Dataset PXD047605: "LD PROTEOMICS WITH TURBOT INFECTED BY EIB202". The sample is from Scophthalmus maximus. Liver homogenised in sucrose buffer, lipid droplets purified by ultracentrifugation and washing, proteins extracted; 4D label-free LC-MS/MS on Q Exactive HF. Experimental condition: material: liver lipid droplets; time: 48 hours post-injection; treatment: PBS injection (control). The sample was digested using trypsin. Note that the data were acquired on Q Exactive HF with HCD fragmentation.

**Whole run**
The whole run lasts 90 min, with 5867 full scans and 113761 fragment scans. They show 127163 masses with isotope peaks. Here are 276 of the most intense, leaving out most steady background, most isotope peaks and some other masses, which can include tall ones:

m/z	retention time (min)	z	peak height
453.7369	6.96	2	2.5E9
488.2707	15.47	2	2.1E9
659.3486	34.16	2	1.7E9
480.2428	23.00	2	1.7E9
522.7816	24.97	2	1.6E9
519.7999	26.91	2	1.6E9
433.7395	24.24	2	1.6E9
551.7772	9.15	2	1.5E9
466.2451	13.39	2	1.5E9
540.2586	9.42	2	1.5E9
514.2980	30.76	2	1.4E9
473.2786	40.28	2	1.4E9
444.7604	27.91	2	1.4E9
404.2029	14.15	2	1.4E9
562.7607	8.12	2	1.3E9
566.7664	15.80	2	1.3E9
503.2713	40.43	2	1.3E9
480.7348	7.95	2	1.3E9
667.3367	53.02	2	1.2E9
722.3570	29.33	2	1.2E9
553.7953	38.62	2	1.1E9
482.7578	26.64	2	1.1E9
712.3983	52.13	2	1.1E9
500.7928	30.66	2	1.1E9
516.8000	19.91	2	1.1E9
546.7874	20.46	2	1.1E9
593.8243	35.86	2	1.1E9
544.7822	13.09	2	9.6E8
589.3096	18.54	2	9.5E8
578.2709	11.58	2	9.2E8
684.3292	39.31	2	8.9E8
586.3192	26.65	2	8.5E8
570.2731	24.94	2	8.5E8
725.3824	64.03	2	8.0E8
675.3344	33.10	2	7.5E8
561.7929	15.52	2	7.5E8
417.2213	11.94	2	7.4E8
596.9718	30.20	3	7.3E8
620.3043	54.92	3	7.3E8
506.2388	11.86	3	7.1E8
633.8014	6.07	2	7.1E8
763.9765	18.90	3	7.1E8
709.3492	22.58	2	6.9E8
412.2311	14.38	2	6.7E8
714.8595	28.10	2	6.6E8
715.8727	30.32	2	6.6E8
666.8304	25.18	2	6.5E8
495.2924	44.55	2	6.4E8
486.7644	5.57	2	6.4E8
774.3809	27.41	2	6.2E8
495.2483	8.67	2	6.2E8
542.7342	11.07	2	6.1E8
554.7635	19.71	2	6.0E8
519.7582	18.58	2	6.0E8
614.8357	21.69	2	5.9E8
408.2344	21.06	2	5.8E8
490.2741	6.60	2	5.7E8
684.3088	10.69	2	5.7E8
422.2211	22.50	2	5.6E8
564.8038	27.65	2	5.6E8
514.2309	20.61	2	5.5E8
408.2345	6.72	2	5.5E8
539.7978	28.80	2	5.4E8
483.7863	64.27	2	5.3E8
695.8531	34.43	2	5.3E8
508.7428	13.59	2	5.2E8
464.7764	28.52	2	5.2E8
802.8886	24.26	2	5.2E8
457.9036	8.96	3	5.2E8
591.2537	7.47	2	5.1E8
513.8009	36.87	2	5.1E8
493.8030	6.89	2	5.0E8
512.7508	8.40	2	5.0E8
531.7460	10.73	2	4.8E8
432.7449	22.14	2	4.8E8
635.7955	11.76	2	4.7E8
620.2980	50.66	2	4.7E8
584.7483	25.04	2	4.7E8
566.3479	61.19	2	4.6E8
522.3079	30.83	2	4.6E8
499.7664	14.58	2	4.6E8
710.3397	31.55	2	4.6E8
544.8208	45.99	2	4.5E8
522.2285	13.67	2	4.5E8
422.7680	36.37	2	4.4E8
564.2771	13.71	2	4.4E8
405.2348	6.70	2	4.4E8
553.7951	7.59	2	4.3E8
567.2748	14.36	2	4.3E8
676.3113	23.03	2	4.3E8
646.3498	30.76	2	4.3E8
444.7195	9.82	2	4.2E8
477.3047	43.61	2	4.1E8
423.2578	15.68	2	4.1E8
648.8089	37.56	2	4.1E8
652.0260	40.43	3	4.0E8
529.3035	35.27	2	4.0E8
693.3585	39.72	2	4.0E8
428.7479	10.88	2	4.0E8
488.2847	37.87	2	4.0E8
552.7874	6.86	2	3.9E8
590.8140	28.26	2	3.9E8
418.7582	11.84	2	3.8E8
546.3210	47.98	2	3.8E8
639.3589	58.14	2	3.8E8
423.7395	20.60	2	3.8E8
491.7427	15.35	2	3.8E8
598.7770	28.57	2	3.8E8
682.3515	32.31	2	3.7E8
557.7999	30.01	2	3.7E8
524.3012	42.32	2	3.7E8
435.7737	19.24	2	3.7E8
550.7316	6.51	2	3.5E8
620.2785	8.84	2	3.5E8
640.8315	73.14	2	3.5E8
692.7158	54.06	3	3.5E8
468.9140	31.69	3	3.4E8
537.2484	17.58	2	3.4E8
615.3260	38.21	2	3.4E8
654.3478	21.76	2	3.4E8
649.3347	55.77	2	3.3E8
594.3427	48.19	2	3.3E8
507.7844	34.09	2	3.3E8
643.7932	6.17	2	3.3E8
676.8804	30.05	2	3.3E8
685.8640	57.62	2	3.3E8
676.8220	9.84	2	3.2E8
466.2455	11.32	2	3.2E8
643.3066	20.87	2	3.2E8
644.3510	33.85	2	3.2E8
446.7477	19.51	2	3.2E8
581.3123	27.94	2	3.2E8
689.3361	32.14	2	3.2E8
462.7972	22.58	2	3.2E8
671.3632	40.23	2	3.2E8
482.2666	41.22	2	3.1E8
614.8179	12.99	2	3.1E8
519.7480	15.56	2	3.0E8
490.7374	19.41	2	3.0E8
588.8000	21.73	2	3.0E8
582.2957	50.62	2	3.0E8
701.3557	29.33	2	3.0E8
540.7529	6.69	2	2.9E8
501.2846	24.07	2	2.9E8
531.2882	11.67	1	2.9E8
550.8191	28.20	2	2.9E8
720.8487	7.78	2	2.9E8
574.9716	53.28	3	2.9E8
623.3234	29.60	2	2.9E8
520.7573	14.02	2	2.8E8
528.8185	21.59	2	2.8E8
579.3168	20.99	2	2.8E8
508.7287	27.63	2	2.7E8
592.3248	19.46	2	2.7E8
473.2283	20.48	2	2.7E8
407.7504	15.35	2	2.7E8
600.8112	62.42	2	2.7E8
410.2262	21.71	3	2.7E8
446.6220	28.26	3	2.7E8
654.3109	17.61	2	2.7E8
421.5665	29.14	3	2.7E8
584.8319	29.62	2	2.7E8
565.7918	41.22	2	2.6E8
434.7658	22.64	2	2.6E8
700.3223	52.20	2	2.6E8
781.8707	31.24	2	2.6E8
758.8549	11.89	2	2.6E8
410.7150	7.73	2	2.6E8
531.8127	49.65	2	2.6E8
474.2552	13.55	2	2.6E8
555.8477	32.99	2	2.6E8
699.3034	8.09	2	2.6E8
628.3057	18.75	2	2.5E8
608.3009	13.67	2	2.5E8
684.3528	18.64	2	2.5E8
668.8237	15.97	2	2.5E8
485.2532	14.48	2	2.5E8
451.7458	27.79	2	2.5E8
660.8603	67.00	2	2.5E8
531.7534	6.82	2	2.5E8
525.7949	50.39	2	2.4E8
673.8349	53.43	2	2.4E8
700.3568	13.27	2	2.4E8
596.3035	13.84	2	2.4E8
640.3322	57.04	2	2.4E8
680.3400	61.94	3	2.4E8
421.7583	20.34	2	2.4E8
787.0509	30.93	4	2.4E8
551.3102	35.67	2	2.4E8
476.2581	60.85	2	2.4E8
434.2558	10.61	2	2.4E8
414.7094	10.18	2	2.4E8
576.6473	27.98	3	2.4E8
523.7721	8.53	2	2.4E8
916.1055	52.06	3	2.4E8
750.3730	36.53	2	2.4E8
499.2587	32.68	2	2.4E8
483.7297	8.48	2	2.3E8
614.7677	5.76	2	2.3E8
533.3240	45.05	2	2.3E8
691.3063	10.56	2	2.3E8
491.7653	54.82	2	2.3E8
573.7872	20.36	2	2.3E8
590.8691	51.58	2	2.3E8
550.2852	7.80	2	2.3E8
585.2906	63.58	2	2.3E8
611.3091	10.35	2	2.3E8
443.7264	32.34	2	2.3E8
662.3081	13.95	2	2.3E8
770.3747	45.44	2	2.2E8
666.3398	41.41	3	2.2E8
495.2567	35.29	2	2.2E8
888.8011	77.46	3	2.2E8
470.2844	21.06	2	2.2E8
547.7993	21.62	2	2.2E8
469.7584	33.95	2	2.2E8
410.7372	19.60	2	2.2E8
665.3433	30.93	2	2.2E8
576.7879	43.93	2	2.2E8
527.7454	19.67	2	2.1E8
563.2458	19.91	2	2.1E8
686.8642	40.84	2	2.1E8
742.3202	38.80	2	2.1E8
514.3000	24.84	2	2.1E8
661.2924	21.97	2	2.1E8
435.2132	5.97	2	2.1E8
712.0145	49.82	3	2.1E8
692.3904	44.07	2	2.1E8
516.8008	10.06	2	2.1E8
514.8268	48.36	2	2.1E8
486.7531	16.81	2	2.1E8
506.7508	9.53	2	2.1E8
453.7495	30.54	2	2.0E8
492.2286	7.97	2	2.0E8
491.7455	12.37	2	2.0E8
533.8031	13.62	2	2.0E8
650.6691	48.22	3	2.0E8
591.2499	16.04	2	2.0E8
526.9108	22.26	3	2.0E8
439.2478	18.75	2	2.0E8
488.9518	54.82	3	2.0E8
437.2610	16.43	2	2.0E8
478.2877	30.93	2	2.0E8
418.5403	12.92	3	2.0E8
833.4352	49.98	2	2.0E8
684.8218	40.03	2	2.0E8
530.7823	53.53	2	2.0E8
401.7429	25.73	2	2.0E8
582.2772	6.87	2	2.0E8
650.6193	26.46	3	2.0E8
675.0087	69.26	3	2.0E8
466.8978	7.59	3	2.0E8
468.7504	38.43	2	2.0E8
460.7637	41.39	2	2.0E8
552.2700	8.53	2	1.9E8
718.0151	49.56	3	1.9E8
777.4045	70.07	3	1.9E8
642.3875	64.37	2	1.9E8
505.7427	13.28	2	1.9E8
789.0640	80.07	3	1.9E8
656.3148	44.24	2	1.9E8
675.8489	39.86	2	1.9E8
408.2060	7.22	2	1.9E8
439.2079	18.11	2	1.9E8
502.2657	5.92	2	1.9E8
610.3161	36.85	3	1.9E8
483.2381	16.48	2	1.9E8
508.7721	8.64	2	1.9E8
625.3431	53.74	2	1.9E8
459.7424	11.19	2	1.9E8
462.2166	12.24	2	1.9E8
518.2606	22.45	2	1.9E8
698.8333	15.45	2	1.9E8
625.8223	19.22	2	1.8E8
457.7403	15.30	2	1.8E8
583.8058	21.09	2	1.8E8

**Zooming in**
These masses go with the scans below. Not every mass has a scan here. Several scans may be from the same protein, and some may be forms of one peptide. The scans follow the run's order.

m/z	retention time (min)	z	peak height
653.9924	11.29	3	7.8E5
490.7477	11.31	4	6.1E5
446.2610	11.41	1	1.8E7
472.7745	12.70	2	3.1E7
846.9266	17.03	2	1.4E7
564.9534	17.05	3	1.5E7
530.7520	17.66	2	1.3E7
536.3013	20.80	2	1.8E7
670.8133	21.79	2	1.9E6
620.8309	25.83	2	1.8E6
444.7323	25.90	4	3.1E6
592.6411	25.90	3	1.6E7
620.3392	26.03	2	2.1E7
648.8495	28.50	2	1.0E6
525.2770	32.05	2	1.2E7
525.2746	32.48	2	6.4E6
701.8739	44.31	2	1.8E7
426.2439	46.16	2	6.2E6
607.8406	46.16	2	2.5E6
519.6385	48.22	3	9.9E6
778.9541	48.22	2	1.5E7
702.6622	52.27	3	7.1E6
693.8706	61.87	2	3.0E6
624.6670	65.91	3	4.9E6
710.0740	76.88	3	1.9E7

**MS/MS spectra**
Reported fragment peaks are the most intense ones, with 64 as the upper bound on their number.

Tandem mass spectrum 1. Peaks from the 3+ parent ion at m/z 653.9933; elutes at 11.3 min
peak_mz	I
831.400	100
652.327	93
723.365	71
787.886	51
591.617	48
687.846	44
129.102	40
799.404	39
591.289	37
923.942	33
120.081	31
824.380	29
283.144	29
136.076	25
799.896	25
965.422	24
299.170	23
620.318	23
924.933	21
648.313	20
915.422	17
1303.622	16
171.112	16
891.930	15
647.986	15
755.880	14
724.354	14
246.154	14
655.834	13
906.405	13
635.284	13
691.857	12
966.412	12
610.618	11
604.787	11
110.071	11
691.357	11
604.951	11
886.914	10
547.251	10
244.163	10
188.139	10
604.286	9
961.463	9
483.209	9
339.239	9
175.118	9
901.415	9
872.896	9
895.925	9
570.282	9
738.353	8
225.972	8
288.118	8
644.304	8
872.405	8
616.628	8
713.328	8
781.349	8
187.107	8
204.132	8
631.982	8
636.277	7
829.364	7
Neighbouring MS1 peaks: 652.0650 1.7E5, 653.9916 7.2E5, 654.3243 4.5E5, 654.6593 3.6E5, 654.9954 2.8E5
What it could be:
#1 LGQSEAAPLKHDM[+15.9949]EVYR (near certain, 99%)
Source protein: Transketolase (F2P81_011534, A0A6A4T1W5)
Annotation: 110.071 = Imm-H | 136.076 = Imm-Y | 171.112 = b2 | 175.118 = y1 | 288.118 = int. SEA | 299.170 = b3 | 339.239 = int. PLK | 483.209 = y7++ | 547.251 = y8++ | 647.986 = parent-H2O+++ | 648.313 = parent-NH3+++ | 652.327 = y10++ | 687.846 = y11++ | 713.328 = y5 | 723.365 = y12++ | 755.880 = y13-CH4SO++ | 787.886 = y13++ | 799.404 = y14-CH4SO++ | 831.400 = y14++ | 886.914 = y15-NH3++ | 901.415 = y7-CH4SO | 915.422 = y16-NH3++ | 923.942 = y16++ | 965.422 = y7 | 1303.622 = y10

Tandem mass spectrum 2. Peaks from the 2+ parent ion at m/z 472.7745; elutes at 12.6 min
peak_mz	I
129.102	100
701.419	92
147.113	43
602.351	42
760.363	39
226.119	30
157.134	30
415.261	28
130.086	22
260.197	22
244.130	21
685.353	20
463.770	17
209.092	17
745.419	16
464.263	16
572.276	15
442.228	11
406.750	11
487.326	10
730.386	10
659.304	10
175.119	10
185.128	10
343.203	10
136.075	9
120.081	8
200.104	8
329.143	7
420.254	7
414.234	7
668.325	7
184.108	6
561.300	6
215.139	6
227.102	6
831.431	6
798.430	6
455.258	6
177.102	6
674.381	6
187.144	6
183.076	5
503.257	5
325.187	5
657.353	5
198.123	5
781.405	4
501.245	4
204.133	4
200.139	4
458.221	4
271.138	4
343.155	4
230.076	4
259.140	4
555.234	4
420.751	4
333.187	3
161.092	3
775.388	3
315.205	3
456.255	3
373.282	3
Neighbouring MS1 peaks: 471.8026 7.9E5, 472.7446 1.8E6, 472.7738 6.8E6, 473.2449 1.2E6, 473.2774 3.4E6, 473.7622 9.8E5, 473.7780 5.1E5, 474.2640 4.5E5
What it could be:
#1 DKVDNILK (near certain, 99%)
Source protein: Transketolase (F2P81_011534, A0A6A4T1W5)
Annotation: 129.102 = y1-H2O | 130.086 = y1-NH3 | 147.113 = y1 | 226.119 = b2-H2O | 227.102 = b2-NH3 | 230.076 = int. DN | 244.130 = b2 | 260.197 = y2 | 315.205 = a3 | 325.187 = b3-H2O | 329.143 = int. VDN | 343.203 = b3 | 373.282 = y3 | 406.750 = y7-NH3++ | 415.261 = y7++ | 442.228 = int. VDNI | 458.221 = b4 | 463.770 = parent-H2O++ | 464.263 = parent-NH3++ | 487.326 = y4 | 555.234 = b5-NH3 | 572.276 = b5 | 602.351 = y5 | 668.325 = b6-NH3 | 685.353 = b6 | 701.419 = y6 | 781.405 = b7-NH3 | 798.430 = b7

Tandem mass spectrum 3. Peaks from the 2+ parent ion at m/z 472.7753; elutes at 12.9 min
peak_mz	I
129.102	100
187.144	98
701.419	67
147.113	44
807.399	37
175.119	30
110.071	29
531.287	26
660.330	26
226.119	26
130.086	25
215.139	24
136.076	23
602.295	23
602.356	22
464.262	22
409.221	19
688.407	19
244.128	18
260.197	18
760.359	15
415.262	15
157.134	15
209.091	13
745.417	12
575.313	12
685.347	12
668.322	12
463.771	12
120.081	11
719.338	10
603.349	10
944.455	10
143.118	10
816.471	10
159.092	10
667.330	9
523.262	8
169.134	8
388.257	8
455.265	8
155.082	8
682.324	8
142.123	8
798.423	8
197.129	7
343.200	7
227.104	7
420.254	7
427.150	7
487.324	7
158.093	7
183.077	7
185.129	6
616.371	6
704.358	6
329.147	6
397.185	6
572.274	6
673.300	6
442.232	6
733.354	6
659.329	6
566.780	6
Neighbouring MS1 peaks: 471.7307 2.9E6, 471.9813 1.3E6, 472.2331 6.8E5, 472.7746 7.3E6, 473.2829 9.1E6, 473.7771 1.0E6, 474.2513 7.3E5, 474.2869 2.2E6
The same precursor as scan 2 and at about the same time. Shared peaks include scan 2's b6, b7, y1, y2, y4, y5, y6 and y7++.
What it could be:
#1 DKVDNILK (near certain, 99%)
Source protein: Transketolase (F2P81_011534, A0A6A4T1W5)
Annotation: 129.102 = y1-H2O | 130.086 = y1-NH3 | 147.113 = y1 | 226.119 = b2-H2O | 227.104 = b2-NH3 | 244.128 = b2 | 260.197 = y2 | 329.147 = int. VDN | 343.200 = b3 | 415.262 = y7++ | 442.232 = int. VDNI | 463.771 = parent-H2O++ | 464.262 = parent-NH3++ | 487.324 = y4 | 572.274 = b5 | 602.356 = y5 | 667.330 = b6-H2O | 668.322 = b6-NH3 | 685.347 = b6 | 701.419 = y6 | 798.423 = b7

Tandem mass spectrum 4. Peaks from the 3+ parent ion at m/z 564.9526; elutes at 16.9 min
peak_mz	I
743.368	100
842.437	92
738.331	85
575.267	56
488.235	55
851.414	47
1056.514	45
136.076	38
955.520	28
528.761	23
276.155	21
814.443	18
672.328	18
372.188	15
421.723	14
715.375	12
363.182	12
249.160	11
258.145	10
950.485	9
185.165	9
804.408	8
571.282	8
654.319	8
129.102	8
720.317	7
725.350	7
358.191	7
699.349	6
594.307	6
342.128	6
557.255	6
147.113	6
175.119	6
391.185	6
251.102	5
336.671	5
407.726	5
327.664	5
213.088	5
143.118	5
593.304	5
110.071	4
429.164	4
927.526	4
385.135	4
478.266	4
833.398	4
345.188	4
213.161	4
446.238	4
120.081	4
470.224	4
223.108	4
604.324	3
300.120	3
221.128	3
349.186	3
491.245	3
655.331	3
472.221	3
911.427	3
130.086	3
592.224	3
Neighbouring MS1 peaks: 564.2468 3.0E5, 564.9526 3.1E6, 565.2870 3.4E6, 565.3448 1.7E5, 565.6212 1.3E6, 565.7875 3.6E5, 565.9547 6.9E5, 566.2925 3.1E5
What it could be:
#1 TSRPETAVLYSPDEK (near certain, 99%)
Source protein: Transketolase (F2P81_011534, A0A6A4T1W5)
Annotation: 129.102 = y1-H2O | 130.086 = y1-NH3 | 136.076 = Imm-Y | 147.113 = y1 | 185.165 = int. VL-CO | 213.088 = int. PD | 213.161 = int. VL | 223.108 = int. YS-CO | 251.102 = int. YS | 258.145 = y2-H2O | 276.155 = y2 | 300.120 = int. SPD | 327.664 = b6-H2O++ | 336.671 = b6++ | 342.128 = int. PDE | 345.188 = b3 | 363.182 = b7-H2O++ | 372.188 = b7++ | 391.185 = y3 | 421.723 = b8++ | 429.164 = int. SPDE | 470.224 = y4-H2O | 478.266 = b9++ | 488.235 = y4 | 557.255 = y5-H2O | 571.282 = b5 | 575.267 = y5 | 594.307 = b11-H2O++ | 654.319 = b6-H2O | 672.328 = b6 | 715.375 = a7 | 720.317 = y6-H2O | 738.331 = y6 | 743.368 = b7 | 814.443 = a8 | 833.398 = y7-H2O | 842.437 = b8 | 851.414 = y7 | 927.526 = a9 | 950.485 = y8 | 955.520 = b9

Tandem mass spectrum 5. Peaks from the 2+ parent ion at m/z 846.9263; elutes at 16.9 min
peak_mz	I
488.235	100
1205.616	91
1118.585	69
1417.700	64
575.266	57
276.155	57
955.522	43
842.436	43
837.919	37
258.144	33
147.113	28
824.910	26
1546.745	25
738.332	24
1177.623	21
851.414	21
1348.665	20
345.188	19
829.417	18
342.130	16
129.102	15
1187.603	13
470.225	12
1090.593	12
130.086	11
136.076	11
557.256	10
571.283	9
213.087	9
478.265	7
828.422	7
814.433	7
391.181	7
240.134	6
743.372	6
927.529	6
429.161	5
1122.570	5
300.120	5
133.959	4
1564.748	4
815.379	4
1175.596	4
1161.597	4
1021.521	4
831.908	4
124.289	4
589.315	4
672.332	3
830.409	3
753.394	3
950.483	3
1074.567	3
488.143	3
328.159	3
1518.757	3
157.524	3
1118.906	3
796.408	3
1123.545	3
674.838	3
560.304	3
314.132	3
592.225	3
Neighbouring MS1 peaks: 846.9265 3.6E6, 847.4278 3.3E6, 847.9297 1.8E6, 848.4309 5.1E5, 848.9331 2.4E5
The same neutral mass as scan 4, in a different charge state and at about the same time. The peaks in common include that scan's y1, y2, y3, y4, y5, y6, y7 and y8.
What it could be:
#1 TSRPETAVLYSPDEK (near certain, 99%)
Source protein: Transketolase (F2P81_011534, A0A6A4T1W5)
Annotation: 129.102 = y1-H2O | 130.086 = y1-NH3 | 136.076 = Imm-Y | 147.113 = y1 | 213.087 = int. PD | 258.144 = y2-H2O | 276.155 = y2 | 300.120 = int. SPD | 328.159 = b3-NH3 | 342.130 = int. PDE | 345.188 = b3 | 391.181 = y3 | 429.161 = int. SPDE | 470.225 = y4-H2O | 478.265 = b9++ | 488.235 = y4 | 557.256 = y5-H2O | 571.283 = b5 | 575.266 = y5 | 672.332 = b6 | 674.838 = y12++ | 738.332 = y6 | 743.372 = b7 | 796.408 = y14++ | 837.919 = parent-H2O++ | 842.436 = b8 | 851.414 = y7 | 927.529 = a9 | 950.483 = y8 | 955.522 = b9 | 1021.521 = y9 | 1090.593 = a10 | 1118.585 = b10 | 1122.570 = y10 | 1177.623 = a11 | 1187.603 = b11-H2O | 1205.616 = b11 | 1348.665 = y12 | 1417.700 = b13 | 1546.745 = b14

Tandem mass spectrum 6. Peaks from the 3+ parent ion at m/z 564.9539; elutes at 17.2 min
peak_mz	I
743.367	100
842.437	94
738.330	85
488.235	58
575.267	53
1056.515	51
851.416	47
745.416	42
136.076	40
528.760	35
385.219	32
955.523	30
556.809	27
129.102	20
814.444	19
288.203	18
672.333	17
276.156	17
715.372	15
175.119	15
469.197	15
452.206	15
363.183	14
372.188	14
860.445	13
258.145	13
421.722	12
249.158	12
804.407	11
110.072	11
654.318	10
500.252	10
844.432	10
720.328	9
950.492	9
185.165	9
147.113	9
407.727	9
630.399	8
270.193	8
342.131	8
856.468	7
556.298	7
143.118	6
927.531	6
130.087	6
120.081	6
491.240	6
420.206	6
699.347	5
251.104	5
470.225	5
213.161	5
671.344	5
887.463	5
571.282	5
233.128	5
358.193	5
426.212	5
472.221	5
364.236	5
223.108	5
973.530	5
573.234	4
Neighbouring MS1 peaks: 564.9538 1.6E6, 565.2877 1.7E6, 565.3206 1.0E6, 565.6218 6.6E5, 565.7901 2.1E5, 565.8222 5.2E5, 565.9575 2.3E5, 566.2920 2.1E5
Same neutral mass as scan 5, at another charge and at about the same time. Recurring here: that scan's b9, y1, y2, y4, y5, y6, y7 and y8.
What it could be:
#1 TSRPETAVLYSPDEK (near certain, 99%)
Source protein: Transketolase (F2P81_011534, A0A6A4T1W5)
Annotation: 129.102 = y1-H2O | 130.087 = y1-NH3 | 136.076 = Imm-Y | 147.113 = y1 | 185.165 = int. VL-CO | 213.161 = int. VL | 223.108 = int. YS-CO | 251.104 = int. YS | 258.145 = y2-H2O | 276.156 = y2 | 342.131 = int. PDE | 363.183 = b7-H2O++ | 372.188 = b7++ | 421.722 = b8++ | 426.212 = y7++ | 470.225 = y4-H2O | 488.235 = y4 | 571.282 = b5 | 575.267 = y5 | 654.318 = b6-H2O | 672.333 = b6 | 715.372 = a7 | 738.330 = y6 | 743.367 = b7 | 814.444 = a8 | 842.437 = b8 | 851.416 = y7 | 927.531 = a9 | 950.492 = y8 | 955.523 = b9

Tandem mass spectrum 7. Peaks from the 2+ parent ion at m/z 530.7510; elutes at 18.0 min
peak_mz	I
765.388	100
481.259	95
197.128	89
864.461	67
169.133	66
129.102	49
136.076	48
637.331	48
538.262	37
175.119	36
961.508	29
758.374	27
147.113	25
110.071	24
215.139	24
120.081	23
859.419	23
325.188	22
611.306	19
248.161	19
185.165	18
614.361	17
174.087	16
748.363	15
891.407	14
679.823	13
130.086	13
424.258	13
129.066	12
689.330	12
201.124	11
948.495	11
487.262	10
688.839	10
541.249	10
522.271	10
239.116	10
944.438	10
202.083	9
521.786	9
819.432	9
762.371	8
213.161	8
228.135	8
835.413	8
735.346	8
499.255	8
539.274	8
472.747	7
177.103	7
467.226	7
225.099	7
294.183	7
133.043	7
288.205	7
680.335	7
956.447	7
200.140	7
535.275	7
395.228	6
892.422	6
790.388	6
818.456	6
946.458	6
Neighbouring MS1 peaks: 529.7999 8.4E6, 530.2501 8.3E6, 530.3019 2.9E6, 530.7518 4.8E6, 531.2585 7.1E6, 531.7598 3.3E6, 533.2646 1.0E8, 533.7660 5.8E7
What it could be:
#1 NSTFSETFK (very likely, 90%)
Source protein: Transketolase (F2P81_011534, A0A6A4T1W5)
Annotation: 120.081 = Imm-F | 129.102 = y1-H2O | 130.086 = y1-NH3 | 147.113 = y1 | 174.087 = a2 | 202.083 = b2 | 294.183 = y2 | 395.228 = y3 | 611.306 = y5 | 758.374 = y6 | 859.419 = y7 | 946.458 = y8
Another precursor seems to contribute: VPVQVAYER (2+), giving 175.119 = y1 | 197.128 = b2 | 424.258 = b4 | 467.226 = y3 | 538.262 = y4 | 637.331 = y5 | 765.388 = y6 | 864.461 = y7 | 961.508 = y8

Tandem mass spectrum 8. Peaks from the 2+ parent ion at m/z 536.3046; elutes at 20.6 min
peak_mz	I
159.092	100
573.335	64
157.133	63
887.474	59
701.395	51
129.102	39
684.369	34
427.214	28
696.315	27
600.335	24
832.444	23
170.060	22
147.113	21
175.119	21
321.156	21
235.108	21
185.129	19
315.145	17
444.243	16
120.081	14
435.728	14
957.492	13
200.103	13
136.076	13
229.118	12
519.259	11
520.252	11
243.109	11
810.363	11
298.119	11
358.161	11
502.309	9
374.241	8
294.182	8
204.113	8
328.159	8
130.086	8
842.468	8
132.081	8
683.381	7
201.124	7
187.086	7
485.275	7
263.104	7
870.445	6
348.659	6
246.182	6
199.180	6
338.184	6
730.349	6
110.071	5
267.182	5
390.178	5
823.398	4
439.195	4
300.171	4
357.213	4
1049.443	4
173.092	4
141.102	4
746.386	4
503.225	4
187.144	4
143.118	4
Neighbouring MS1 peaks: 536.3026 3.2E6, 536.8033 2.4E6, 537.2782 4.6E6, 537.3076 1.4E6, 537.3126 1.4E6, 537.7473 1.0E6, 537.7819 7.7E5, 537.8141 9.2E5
What it could be:
#1 ALWQAQQVK (very likely, 90%)
Source protein: Transketolase (F2P81_011534, A0A6A4T1W5)
Annotation: 129.102 = y1-H2O | 130.086 = y1-NH3 | 147.113 = y1 | 157.133 = a2 | 159.092 = Imm-W | 185.129 = b2 | 200.103 = int. QA | 246.182 = y2 | 300.171 = int. LW | 315.145 = int. WQ | 328.159 = int. QAQ | 357.213 = y3-NH3 | 374.241 = y3 | 435.728 = y7-NH3++ | 444.243 = y7++ | 485.275 = y4-NH3 | 573.335 = y5 | 684.369 = y6-NH3 | 701.395 = y6 | 870.445 = y7-NH3 | 887.474 = y7

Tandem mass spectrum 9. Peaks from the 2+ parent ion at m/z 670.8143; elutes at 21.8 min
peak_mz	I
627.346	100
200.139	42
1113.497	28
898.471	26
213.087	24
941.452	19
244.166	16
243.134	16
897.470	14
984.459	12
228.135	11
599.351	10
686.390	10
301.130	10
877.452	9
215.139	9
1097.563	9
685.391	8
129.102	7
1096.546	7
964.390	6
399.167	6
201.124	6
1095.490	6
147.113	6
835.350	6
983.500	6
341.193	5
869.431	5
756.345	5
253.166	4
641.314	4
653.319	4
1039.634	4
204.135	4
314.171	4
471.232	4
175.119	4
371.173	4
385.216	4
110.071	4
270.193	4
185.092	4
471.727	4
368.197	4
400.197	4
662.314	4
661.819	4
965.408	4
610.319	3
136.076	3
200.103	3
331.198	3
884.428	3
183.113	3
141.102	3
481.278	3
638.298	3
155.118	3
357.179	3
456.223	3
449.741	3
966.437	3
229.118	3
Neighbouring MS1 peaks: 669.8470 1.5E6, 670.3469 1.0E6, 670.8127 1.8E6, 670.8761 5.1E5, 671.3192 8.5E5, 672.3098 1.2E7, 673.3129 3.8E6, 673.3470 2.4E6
What it could be:
#1 NIEDLDNWHGK (near certain, 99%)
Source protein: Transketolase (F2P81_011534, A0A6A4T1W5)
Annotation: 110.071 = Imm-H | 129.102 = y1-H2O | 147.113 = y1 | 200.139 = a2 | 204.135 = y2 | 228.135 = b2 | 341.193 = y3 | 357.179 = b3 | 641.314 = y5 | 661.819 = parent-H2O++ | 662.314 = parent-NH3++ | 756.345 = y6 | 869.431 = y7 | 966.437 = y8-H2O | 984.459 = y8 | 1095.490 = y9-H2O | 1113.497 = y9

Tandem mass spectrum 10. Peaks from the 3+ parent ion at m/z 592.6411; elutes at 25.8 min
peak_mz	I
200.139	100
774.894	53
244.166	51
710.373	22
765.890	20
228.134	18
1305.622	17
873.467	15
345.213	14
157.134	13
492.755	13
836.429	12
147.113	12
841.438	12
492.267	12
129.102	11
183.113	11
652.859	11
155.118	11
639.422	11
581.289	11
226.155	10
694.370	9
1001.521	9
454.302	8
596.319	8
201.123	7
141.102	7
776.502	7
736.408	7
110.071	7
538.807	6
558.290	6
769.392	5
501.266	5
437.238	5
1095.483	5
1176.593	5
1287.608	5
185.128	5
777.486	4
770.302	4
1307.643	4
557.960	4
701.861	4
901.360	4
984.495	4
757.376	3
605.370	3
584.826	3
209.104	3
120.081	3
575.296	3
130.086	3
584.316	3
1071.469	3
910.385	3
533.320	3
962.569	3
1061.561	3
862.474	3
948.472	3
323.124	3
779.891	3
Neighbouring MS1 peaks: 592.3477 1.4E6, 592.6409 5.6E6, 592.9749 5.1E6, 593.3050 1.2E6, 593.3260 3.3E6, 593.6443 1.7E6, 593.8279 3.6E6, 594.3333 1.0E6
Against scan 9, the neutral mass is about 435.29 Da heavier. Shared peaks include that scan's b2 and y1. Moved by the same mass: scan 9's y2 to 639.422 (y6 here).
What it could be:
#1 NIEDLDNWHGKPIPK (near certain, 99%)
Source protein: Transketolase (F2P81_011534, A0A6A4T1W5)
Annotation: 110.071 = Imm-H | 129.102 = y1-H2O | 130.086 = y1-NH3 | 147.113 = y1 | 200.139 = a2 | 226.155 = y2-H2O | 228.134 = b2 | 244.166 = y2 | 454.302 = y4 | 538.807 = y9++ | 596.319 = y10++ | 639.422 = y6 | 652.859 = y11++ | 701.861 = y12-NH3++ | 710.373 = y12++ | 765.890 = y13-H2O++ | 774.894 = y13++
Another precursor seems to contribute: AIQHMLFPTK (2+), giving 185.128 = b2 | 345.213 = y3 | 581.289 = b5 | 605.370 = y5 | 694.370 = b6 | 736.408 = y6 | 841.438 = b7 | 873.467 = y7 | 1001.521 = y8

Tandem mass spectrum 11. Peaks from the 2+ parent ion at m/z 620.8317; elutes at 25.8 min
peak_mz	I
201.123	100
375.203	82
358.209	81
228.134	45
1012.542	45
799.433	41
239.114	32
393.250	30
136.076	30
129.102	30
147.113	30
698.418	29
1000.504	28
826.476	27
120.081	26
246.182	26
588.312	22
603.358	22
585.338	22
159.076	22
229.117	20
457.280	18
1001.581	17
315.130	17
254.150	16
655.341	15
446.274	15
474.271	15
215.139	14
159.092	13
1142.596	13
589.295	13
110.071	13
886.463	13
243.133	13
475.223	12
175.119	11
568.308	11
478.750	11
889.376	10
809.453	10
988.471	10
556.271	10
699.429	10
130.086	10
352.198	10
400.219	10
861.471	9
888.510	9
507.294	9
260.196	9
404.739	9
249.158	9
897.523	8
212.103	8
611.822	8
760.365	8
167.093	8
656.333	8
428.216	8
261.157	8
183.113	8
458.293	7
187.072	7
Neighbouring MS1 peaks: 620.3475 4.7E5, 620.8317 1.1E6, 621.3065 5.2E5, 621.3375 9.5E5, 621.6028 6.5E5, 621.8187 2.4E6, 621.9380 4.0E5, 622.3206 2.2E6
What it could be:
#1 DLN[+0.9840]AQIQVPNK (near certain, 99%)
Source protein: Transketolase (F2P81_011534, A0A6A4T1W5)
Annotation: 129.102 = y1-H2O | 130.086 = y1-NH3 | 147.113 = y1 | 201.123 = a2 | 229.117 = b2 | 261.157 = y2 | 315.130 = int. N[+0.9840]AQ | 358.209 = y3 | 428.216 = int. LN[+0.9840]AQ | 457.280 = y4 | 568.308 = y5-NH3 | 585.338 = y5 | 611.822 = parent-H2O++ | 656.333 = b6 | 698.418 = y6 | 809.453 = y7-NH3 | 826.476 = y7 | 897.523 = y8 | 1012.542 = y9

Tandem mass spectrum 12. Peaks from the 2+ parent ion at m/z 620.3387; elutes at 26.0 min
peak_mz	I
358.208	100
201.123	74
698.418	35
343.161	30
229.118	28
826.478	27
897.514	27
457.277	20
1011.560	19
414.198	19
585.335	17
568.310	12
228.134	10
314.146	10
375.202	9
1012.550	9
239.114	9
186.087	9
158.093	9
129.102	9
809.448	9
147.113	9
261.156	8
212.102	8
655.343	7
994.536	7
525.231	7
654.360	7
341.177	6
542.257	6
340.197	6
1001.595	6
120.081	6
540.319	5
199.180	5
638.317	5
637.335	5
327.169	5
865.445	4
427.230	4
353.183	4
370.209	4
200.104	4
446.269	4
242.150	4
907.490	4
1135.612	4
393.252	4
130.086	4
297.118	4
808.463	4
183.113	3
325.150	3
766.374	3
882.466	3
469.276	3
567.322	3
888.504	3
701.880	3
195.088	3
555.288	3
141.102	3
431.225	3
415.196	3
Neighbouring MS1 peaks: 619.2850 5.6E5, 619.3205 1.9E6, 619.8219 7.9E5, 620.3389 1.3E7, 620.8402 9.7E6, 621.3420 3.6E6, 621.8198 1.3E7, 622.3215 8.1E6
Relative to scan 11, the neutral mass is about 0.99 Da lighter. Recurring here: scan 11's y1, y2, y3, y4, y5, y6, y7 and y8. Moved by the same mass: that scan's b6 to 655.343, y9 to 1011.560.
What it could be:
#1 DLNAQIQVPNK (near certain, 99%)
Source protein: Transketolase (F2P81_011534, A0A6A4T1W5)
Annotation: 129.102 = y1-H2O | 130.086 = y1-NH3 | 147.113 = y1 | 158.093 = int. NA-CO | 186.087 = int. NA | 200.104 = int. AQ | 201.123 = a2 | 212.102 = int. PN | 228.134 = int. LN | 229.118 = b2 | 242.150 = int. QI | 261.156 = y2 | 314.146 = int. NAQ | 325.150 = b3-H2O | 340.197 = y3-H2O | 343.161 = b3 | 358.208 = y3 | 370.209 = int. QIQ | 414.198 = b4 | 427.230 = int. LNAQ | 457.277 = y4 | 469.276 = int. QIQV | 525.231 = b5-NH3 | 542.257 = b5 | 568.310 = y5-NH3 | 585.335 = y5 | 637.335 = b6-H2O | 638.317 = b6-NH3 | 655.343 = b6 | 698.418 = y6 | 766.374 = b7-NH3 | 809.448 = y7-NH3 | 826.478 = y7 | 865.445 = b8-NH3 | 882.466 = b8 | 897.514 = y8 | 994.536 = y9-NH3 | 1011.560 = y9

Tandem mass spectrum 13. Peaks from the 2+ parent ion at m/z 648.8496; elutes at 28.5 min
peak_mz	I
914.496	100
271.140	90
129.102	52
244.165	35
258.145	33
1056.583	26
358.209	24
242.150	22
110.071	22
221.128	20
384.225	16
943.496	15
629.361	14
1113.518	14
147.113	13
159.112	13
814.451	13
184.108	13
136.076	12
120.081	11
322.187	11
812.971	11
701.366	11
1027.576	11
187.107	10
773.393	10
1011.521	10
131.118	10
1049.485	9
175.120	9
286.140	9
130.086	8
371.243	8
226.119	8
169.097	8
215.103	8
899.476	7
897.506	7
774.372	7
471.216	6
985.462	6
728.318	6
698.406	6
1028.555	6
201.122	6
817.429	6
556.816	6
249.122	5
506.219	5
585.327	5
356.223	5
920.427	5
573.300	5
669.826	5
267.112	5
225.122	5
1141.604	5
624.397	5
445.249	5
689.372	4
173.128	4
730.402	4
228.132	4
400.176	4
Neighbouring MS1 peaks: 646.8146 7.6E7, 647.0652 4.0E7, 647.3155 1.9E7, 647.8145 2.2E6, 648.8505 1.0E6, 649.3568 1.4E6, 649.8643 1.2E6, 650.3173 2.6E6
What it could be:
#1 [+57.0215]-DLNAQIQVPNK (long shot, 35%)
Source protein: Transketolase (F2P81_011534, A0A6A4T1W5), if the peptide is right
Annotation: 129.102 = y1-H2O | 130.086 = y1-NH3 | 147.113 = y1 | 258.145 = a2 | 286.140 = b2 | 358.209 = y3 | 400.176 = b3 | 471.216 = b4 | 585.327 = y5 | 698.406 = y6 | 897.506 = y8

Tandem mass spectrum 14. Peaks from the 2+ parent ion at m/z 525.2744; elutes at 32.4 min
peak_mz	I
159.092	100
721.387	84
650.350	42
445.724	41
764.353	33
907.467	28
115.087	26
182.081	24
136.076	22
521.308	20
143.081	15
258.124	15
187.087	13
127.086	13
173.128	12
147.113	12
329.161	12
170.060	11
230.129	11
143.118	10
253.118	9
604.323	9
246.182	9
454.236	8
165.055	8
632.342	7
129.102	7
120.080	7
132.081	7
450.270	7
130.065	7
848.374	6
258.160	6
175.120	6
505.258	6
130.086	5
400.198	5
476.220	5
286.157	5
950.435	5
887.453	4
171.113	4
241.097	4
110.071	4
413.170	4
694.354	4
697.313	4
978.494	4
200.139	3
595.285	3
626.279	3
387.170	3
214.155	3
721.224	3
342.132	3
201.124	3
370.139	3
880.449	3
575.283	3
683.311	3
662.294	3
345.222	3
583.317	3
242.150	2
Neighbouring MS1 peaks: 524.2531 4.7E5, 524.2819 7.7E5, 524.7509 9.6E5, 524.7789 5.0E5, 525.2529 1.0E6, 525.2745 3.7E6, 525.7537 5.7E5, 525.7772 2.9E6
What it could be:
#1 AAWAEAGFVK (near certain, 99%)
Source protein: Transketolase (F2P81_011534, A0A6A4T1W5)
Annotation: 115.087 = a2 | 120.080 = Imm-F | 129.102 = y1-H2O | 130.086 = y1-NH3 | 143.081 = b2 | 147.113 = y1 | 159.092 = Imm-W | 230.129 = int. AW-CO | 246.182 = y2 | 258.124 = int. AW | 329.161 = b3 | 400.198 = b4 | 445.724 = y8-NH3++ | 450.270 = y4 | 454.236 = y8++ | 521.308 = y5 | 632.342 = y6-H2O | 650.350 = y6 | 721.387 = y7 | 907.467 = y8

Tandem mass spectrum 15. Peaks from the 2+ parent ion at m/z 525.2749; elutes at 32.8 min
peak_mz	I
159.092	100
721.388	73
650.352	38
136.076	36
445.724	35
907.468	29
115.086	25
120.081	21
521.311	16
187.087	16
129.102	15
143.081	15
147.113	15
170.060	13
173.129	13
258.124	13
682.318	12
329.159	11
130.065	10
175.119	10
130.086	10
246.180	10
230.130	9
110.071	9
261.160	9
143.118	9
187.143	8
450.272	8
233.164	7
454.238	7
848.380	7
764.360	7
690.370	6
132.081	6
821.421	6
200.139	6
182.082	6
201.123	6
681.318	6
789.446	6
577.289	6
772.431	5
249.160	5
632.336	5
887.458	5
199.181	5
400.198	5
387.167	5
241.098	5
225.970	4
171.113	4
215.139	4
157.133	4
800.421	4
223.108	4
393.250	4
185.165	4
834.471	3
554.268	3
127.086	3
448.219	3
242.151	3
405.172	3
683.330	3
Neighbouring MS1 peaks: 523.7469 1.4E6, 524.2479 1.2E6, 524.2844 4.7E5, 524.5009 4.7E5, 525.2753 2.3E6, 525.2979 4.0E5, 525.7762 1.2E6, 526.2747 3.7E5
Same precursor as scan 14 and at about the same time. Recurring here: scan 14's y1, y2, y4, y5, y6, y7, y8 and y8++.
What it could be:
#1 AAWAEAGFVK (near certain, 99%)
Source protein: Transketolase (F2P81_011534, A0A6A4T1W5)
Annotation: 115.086 = a2 | 120.081 = Imm-F | 129.102 = y1-H2O | 130.086 = y1-NH3 | 143.081 = b2 | 147.113 = y1 | 159.092 = Imm-W | 230.130 = int. AW-CO | 246.180 = y2 | 258.124 = int. AW | 261.160 = y5++ | 329.159 = b3 | 387.167 = int. WAE | 393.250 = y3 | 400.198 = b4 | 445.724 = y8-NH3++ | 450.272 = y4 | 454.238 = y8++ | 521.311 = y5 | 632.336 = y6-H2O | 650.352 = y6 | 721.388 = y7 | 907.468 = y8

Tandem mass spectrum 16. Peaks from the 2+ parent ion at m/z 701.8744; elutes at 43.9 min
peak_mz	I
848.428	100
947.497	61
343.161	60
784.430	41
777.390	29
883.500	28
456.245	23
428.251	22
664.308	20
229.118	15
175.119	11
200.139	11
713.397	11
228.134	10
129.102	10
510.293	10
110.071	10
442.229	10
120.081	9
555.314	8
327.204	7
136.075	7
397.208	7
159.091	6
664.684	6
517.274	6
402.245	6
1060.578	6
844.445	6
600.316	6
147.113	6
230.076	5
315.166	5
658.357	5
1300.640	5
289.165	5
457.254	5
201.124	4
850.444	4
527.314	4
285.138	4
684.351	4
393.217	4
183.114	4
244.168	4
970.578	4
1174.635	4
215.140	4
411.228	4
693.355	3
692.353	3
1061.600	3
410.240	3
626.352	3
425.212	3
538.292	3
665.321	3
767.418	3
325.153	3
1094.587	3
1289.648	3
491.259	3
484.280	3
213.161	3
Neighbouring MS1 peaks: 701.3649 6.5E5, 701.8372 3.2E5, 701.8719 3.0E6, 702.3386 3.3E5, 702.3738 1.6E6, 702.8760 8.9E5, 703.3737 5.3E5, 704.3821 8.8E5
What it could be:
#1 LDNLVAIM[+15.9949]DINR (near certain, 99%)
Source protein: Transketolase (F2P81_011534, A0A6A4T1W5)
Annotation: 175.119 = y1 | 200.139 = int. NL-CO | 201.124 = a2 | 213.161 = int. LV | 228.134 = int. NL | 229.118 = b2 | 230.076 = int. DN | 289.165 = y2 | 315.166 = a3 | 325.153 = b3-H2O | 327.204 = int. NLV | 343.161 = b3 | 402.245 = y3 | 428.251 = a4 | 442.229 = int. DNLV | 456.245 = b4 | 517.274 = y4 | 538.292 = b5-NH3 | 555.314 = b5 | 626.352 = b6 | 664.308 = y5 | 693.355 = parent-NH3++ | 713.397 = y6-CH4SO | 777.390 = y6 | 784.430 = y7-CH4SO | 848.428 = y7 | 883.500 = y8-CH4SO | 947.497 = y8 | 1060.578 = y9 | 1174.635 = y10 | 1289.648 = y11

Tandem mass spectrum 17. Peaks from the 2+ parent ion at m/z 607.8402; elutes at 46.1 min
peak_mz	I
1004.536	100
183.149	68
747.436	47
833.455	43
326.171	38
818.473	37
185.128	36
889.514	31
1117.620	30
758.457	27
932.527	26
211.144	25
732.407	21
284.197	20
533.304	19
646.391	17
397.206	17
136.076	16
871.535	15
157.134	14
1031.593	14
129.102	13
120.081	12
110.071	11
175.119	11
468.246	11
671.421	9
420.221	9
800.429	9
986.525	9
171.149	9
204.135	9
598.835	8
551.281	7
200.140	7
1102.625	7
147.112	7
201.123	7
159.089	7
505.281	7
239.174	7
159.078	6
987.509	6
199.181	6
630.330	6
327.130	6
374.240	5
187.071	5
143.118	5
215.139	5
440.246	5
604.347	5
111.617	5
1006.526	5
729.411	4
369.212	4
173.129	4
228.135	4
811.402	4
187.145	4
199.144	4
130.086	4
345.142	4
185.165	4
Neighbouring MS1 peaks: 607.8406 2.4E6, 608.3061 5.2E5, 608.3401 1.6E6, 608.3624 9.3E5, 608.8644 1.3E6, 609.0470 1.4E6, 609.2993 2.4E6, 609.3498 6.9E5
What it could be:
#1 PLDAATILSSAR (near certain, 99%)
Source protein: Transketolase (F2P81_011534, A0A6A4T1W5)
Annotation: 159.078 = int. SA | 173.129 = int. LS-CO | 175.119 = y1 | 183.149 = a2 | 187.071 = int. DA | 187.145 = int. TI-CO | 201.123 = int. LS | 211.144 = b2 | 215.139 = int. TI | 326.171 = b3 | 369.212 = a4 | 397.206 = b4 | 420.221 = y4 | 468.246 = b5 | 533.304 = y5 | 551.281 = b6-H2O | 598.835 = parent-H2O++ | 646.391 = y6 | 747.436 = y7 | 818.473 = y8 | 889.514 = y9 | 986.525 = y10-H2O | 987.509 = y10-NH3 | 1004.536 = y10 | 1117.620 = y11

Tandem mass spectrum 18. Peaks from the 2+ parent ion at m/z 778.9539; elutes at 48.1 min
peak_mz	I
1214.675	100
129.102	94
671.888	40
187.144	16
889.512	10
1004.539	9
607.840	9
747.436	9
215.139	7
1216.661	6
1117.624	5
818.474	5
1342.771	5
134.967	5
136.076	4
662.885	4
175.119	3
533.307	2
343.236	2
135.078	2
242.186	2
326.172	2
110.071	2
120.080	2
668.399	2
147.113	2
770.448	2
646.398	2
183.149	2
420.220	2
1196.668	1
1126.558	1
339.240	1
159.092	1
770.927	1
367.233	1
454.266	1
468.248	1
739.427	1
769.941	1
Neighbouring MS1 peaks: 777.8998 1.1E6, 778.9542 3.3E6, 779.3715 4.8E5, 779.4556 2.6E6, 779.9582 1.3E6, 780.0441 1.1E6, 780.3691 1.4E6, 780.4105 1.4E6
Compared with scan 17, the neutral mass is about 342.23 Da heavier. Recurring here: scan 17's y1, y4, y5, y7, y8, y9, y10 and y11. Moved by the same mass: that scan's b3 to 668.399 (b6 here).
What it could be:
#1 TIKPLDAATILSSAR (near certain, 99%)
Source protein: Transketolase (F2P81_011534, A0A6A4T1W5)
Annotation: 175.119 = y1 | 187.144 = a2 | 215.139 = b2 | 242.186 = int. IK | 326.172 = int. PLD | 339.240 = int. IKP | 343.236 = b3 | 420.220 = y4 | 454.266 = int. KPLD | 468.248 = int. PLDAA | 533.307 = y5 | 607.840 = y12++ | 662.885 = y13-H2O++ | 668.399 = b6 | 671.888 = y13++ | 747.436 = y7 | 770.448 = parent-NH3++ | 818.474 = y8 | 889.512 = y9 | 1004.539 = y10 | 1117.624 = y11 | 1196.668 = y12-H2O | 1214.675 = y12 | 1342.771 = y13

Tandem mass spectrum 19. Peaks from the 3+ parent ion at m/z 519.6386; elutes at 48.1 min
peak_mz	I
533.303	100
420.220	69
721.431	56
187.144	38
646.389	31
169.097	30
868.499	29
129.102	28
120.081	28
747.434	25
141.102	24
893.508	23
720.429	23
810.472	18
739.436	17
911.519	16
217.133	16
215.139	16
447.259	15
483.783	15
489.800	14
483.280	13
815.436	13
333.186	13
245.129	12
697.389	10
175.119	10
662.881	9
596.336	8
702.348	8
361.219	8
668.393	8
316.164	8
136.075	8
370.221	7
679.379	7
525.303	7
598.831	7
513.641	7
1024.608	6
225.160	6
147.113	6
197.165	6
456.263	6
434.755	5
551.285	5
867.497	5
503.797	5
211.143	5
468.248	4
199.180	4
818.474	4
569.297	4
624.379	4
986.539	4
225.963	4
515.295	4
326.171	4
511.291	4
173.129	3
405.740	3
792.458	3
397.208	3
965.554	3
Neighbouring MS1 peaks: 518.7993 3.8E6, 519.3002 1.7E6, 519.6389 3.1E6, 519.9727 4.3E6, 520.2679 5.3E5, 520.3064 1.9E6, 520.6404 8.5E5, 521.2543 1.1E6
Same neutral mass as scan 18, in a different charge state and at about the same time. Shared peaks include that scan's b2, b6, y1, y4, y5, y7 and y8.
What it could be:
#1 TIKPLDAATILSSAR (near certain, 99%)
Source protein: Transketolase (F2P81_011534, A0A6A4T1W5)
Annotation: 175.119 = y1 | 187.144 = a2 | 211.143 = int. PL | 215.139 = b2 | 316.164 = y3-NH3 | 326.171 = int. PLD | 333.186 = y3 | 361.219 = b7-H2O++ | 370.221 = b7++ | 397.208 = int. PLDA | 405.740 = b8++ | 420.220 = y4 | 447.259 = b9-H2O++ | 456.263 = b9++ | 468.248 = int. PLDAA | 503.797 = b10-H2O++ | 515.295 = y5-H2O | 533.303 = y5 | 569.297 = int. PLDAAT | 598.831 = y12-H2O++ | 646.389 = y6 | 662.881 = y13-H2O++ | 668.393 = b6 | 721.431 = b7-H2O | 739.436 = b7 | 747.434 = y7 | 792.458 = b8-H2O | 810.472 = b8 | 818.474 = y8 | 893.508 = b9-H2O | 911.519 = b9 | 1024.608 = b10

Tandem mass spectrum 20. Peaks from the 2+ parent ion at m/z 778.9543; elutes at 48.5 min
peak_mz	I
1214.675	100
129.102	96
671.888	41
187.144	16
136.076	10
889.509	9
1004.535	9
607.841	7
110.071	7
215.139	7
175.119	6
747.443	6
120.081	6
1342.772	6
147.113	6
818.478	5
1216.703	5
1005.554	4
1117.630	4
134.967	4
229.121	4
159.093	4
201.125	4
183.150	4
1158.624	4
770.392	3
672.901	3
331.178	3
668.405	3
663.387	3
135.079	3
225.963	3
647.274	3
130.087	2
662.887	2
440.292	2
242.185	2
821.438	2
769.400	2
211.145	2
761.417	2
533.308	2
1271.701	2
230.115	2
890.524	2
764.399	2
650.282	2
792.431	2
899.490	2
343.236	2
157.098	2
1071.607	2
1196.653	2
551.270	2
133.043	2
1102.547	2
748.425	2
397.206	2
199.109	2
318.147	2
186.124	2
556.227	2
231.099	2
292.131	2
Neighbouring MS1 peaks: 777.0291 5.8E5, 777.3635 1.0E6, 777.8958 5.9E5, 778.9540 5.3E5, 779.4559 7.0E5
The same neutral mass as scan 19, in a different charge state and at about the same time. Recurring here: scan 19's b2, b6, y1, y5, y7 and y8.
What it could be:
#1 TIKPLDAATILSSAR (near certain, 99%)
Source protein: Transketolase (F2P81_011534, A0A6A4T1W5)
Annotation: 175.119 = y1 | 183.150 = int. PL-CO | 187.144 = a2 | 201.125 = int. LS | 211.145 = int. PL | 215.139 = b2 | 229.121 = int. LD | 242.185 = int. IK | 343.236 = b3 | 440.292 = b4 | 533.308 = y5 | 607.841 = y12++ | 662.887 = y13-H2O++ | 663.387 = y13-NH3++ | 668.405 = b6 | 671.888 = y13++ | 747.443 = y7 | 818.478 = y8 | 889.509 = y9 | 1004.535 = y10 | 1117.630 = y11 | 1196.653 = y12-H2O | 1214.675 = y12 | 1342.772 = y13

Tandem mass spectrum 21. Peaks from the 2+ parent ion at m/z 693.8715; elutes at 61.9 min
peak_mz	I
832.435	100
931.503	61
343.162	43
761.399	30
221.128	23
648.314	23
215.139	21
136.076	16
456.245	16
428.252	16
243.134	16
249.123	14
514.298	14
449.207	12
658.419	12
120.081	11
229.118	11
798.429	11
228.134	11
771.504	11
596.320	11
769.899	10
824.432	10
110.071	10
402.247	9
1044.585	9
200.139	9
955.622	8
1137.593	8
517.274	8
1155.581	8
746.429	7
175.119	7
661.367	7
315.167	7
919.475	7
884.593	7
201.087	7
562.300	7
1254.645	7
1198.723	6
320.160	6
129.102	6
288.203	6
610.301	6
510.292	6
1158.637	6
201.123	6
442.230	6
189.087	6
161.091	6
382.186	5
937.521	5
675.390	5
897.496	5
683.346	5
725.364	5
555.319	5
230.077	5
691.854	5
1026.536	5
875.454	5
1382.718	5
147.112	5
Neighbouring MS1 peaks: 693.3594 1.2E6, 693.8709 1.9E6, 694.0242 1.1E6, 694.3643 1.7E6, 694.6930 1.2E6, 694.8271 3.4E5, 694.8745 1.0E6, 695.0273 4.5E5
Compared with scan 16, the neutral mass is about 16.01 Da lighter. Shared peaks include scan 16's b2, b3, b4, b5, y1, y3 and y4. Moved by the same mass: scan 16's y5 to 648.314, y6 to 761.399, y7 to 832.435, y8 to 931.503, y9 to 1044.585.
What it could be:
#1 LDNLVAIMDINR (near certain, 99%)
Source protein: Transketolase (F2P81_011534, A0A6A4T1W5)
Annotation: 175.119 = y1 | 200.139 = int. NL-CO | 201.123 = a2 | 228.134 = int. NL | 229.118 = b2 | 230.077 = int. DN | 315.167 = a3 | 343.162 = b3 | 402.247 = y3 | 428.252 = a4 | 442.230 = int. DNLV | 456.245 = b4 | 517.274 = y4 | 555.319 = b5 | 648.314 = y5 | 761.399 = y6 | 832.435 = y7 | 931.503 = y8 | 1044.585 = y9 | 1158.637 = y10
Another precursor seems to contribute: LEADLGVQVEEVHFPELR (3+), giving 243.134 = b2 | 288.203 = y2 | 514.298 = y4 | 661.367 = y5 | 798.429 = y6 | 897.496 = y7 | 1026.536 = y8 | 1155.581 = y9 | 1254.645 = y10

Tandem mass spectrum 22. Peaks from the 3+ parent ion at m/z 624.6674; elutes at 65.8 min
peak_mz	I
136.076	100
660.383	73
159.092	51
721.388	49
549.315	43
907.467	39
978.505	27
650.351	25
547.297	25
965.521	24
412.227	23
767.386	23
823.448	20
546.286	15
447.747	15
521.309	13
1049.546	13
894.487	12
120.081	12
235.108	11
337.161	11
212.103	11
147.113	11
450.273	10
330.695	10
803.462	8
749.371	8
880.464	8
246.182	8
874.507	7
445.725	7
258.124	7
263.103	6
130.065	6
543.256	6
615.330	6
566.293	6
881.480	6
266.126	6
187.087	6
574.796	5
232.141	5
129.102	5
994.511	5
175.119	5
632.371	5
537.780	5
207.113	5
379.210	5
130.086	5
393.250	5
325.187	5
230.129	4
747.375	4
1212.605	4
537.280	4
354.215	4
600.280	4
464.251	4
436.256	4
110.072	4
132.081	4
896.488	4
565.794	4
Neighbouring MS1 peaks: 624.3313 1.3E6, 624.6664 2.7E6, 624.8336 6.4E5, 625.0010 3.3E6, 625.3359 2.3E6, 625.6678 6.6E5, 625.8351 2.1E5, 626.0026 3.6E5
Relative to scan 15, the neutral mass is about 822.45 Da heavier. The peaks in common include that scan's y1, y2, y3, y4, y5, y6, y7 and y8. Moved by the same mass: that scan's b2 to 965.521 (b10 here).
What it could be:
#1 GHAAPILYAAWAEAGFVK (near certain, 99%)
Source protein: Transketolase (F2P81_011534, A0A6A4T1W5)
Annotation: 110.072 = Imm-H | 120.081 = Imm-F | 129.102 = y1-H2O | 130.086 = y1-NH3 | 136.076 = Imm-Y | 147.113 = y1 | 159.092 = Imm-W | 207.113 = int. YA-CO | 230.129 = int. AW-CO | 235.108 = int. YA | 246.182 = y2 | 258.124 = int. AW | 266.126 = b3 | 330.695 = b7++ | 337.161 = b4 | 393.250 = y3 | 412.227 = b8++ | 445.725 = y8-NH3++ | 447.747 = b9++ | 450.273 = y4 | 521.309 = y5 | 547.297 = b6 | 650.351 = y6 | 660.383 = b7 | 721.388 = y7 | 823.448 = b8 | 894.487 = b9 | 907.467 = y8 | 965.521 = b10 | 978.505 = y9 | 1049.546 = y10 | 1212.605 = y11

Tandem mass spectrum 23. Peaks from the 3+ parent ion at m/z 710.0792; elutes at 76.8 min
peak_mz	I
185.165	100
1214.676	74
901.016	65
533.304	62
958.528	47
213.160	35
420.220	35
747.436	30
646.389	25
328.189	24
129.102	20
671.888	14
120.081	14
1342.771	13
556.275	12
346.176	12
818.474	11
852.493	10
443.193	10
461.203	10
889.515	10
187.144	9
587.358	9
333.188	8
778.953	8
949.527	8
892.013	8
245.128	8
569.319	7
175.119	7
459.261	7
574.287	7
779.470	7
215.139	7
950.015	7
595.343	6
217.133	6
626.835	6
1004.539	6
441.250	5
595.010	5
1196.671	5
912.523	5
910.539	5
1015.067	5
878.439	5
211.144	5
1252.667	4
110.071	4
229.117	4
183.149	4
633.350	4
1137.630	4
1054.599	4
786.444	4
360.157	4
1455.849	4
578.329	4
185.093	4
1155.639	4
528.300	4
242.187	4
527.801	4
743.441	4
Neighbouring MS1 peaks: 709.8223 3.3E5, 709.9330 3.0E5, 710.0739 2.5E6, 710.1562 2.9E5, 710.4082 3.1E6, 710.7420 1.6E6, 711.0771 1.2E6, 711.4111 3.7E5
Relative to scan 20, this peptide measures about 571.32 Da heavier. Recurring here: scan 20's y5, y7, y8, y9, y10, y12, y13 and y13++. Shifted by that mass: that scan's b2 to 786.444 (b7 here).
What it could be:
#1 VIDPFTIKPLDAATILSSAR (very likely, 90%)
Source protein: Transketolase (F2P81_011534, A0A6A4T1W5)
Annotation: 120.081 = Imm-F | 175.119 = y1 | 183.149 = int. PL-CO | 185.165 = a2 | 187.144 = int. TI-CO | 211.144 = int. PL | 213.160 = b2 | 215.139 = int. TI | 217.133 = int. PF-CO | 229.117 = int. ID | 242.187 = int. IK | 245.128 = int. PF | 328.189 = b3 | 333.188 = y3 | 346.176 = int. PFT | 360.157 = int. DPF | 420.220 = y4 | 459.261 = int. PFTI | 461.203 = int. DPFT | 533.304 = y5 | 587.358 = int. PFTIK | 646.389 = y6 | 671.888 = y13++ | 747.436 = y7 | 778.953 = y15++ | 786.444 = b7 | 818.474 = y8 | 852.493 = y16++ | 889.515 = y9 | 892.013 = y17-H2O++ | 901.016 = y17++ | 949.527 = y18-H2O++ | 950.015 = y18-NH3++ | 958.528 = y18++ | 1004.539 = y10 | 1015.067 = y19++ | 1196.671 = y12-H2O | 1214.676 = y12 | 1342.771 = y13 | 1455.849 = y14

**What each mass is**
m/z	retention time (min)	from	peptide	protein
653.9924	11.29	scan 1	LGQSEAAPLKHDM[+15.9949]EVYR	Transketolase (A0A6A4T1W5)
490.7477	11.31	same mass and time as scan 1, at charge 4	LGQSEAAPLKHDM[+15.9949]EVYR	Transketolase (A0A6A4T1W5)
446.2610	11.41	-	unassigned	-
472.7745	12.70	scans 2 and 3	DKVDNILK	Transketolase (A0A6A4T1W5)
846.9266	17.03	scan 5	TSRPETAVLYSPDEK	Transketolase (A0A6A4T1W5)
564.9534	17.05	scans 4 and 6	TSRPETAVLYSPDEK	Transketolase (A0A6A4T1W5)
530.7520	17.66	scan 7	NSTFSETFK	Transketolase (A0A6A4T1W5)
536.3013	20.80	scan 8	ALWQAQQVK	Transketolase (A0A6A4T1W5)
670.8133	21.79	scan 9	NIEDLDNWHGK	Transketolase (A0A6A4T1W5)
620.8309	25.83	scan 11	DLN[+0.9840]AQIQVPNK	Transketolase (A0A6A4T1W5)
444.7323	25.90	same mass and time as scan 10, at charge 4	NIEDLDNWHGKPIPK	Transketolase (A0A6A4T1W5)
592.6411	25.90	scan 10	NIEDLDNWHGKPIPK	Transketolase (A0A6A4T1W5)
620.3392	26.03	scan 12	DLNAQIQVPNK	Transketolase (A0A6A4T1W5)
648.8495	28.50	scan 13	[+57.0215]-DLNAQIQVPNK (only a guess)	Transketolase (A0A6A4T1W5), if the peptide is right
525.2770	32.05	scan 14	AAWAEAGFVK	Transketolase (A0A6A4T1W5)
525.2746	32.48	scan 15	AAWAEAGFVK	Transketolase (A0A6A4T1W5)
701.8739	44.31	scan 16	LDNLVAIM[+15.9949]DINR	Transketolase (A0A6A4T1W5)
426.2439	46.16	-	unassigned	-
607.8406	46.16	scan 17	PLDAATILSSAR	Transketolase (A0A6A4T1W5)
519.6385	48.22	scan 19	TIKPLDAATILSSAR	Transketolase (A0A6A4T1W5)
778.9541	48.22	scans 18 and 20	TIKPLDAATILSSAR	Transketolase (A0A6A4T1W5)
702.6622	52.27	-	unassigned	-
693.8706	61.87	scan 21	LDNLVAIMDINR	Transketolase (A0A6A4T1W5)
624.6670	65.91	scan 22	GHAAPILYAAWAEAGFVK	Transketolase (A0A6A4T1W5)
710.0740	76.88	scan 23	VIDPFTIKPLDAATILSSAR	Transketolase (A0A6A4T1W5)

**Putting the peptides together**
- Scans 1, 2, 3, 4, 5, 6, 7, 8, 9, 10, 11, 12, 14, 15, 16, 17, 18, 19, 20, 21, 22 and 23: 14 peptides of Transketolase (F2P81_011534, A0A6A4T1W5). These scans cover residues 1231-1248, 1330-1358, 1382-1390, 1408-1441, 1503-1511, 1631-1645 and 1690-1709 of its 1781 residues. Scan 13 may belong here too.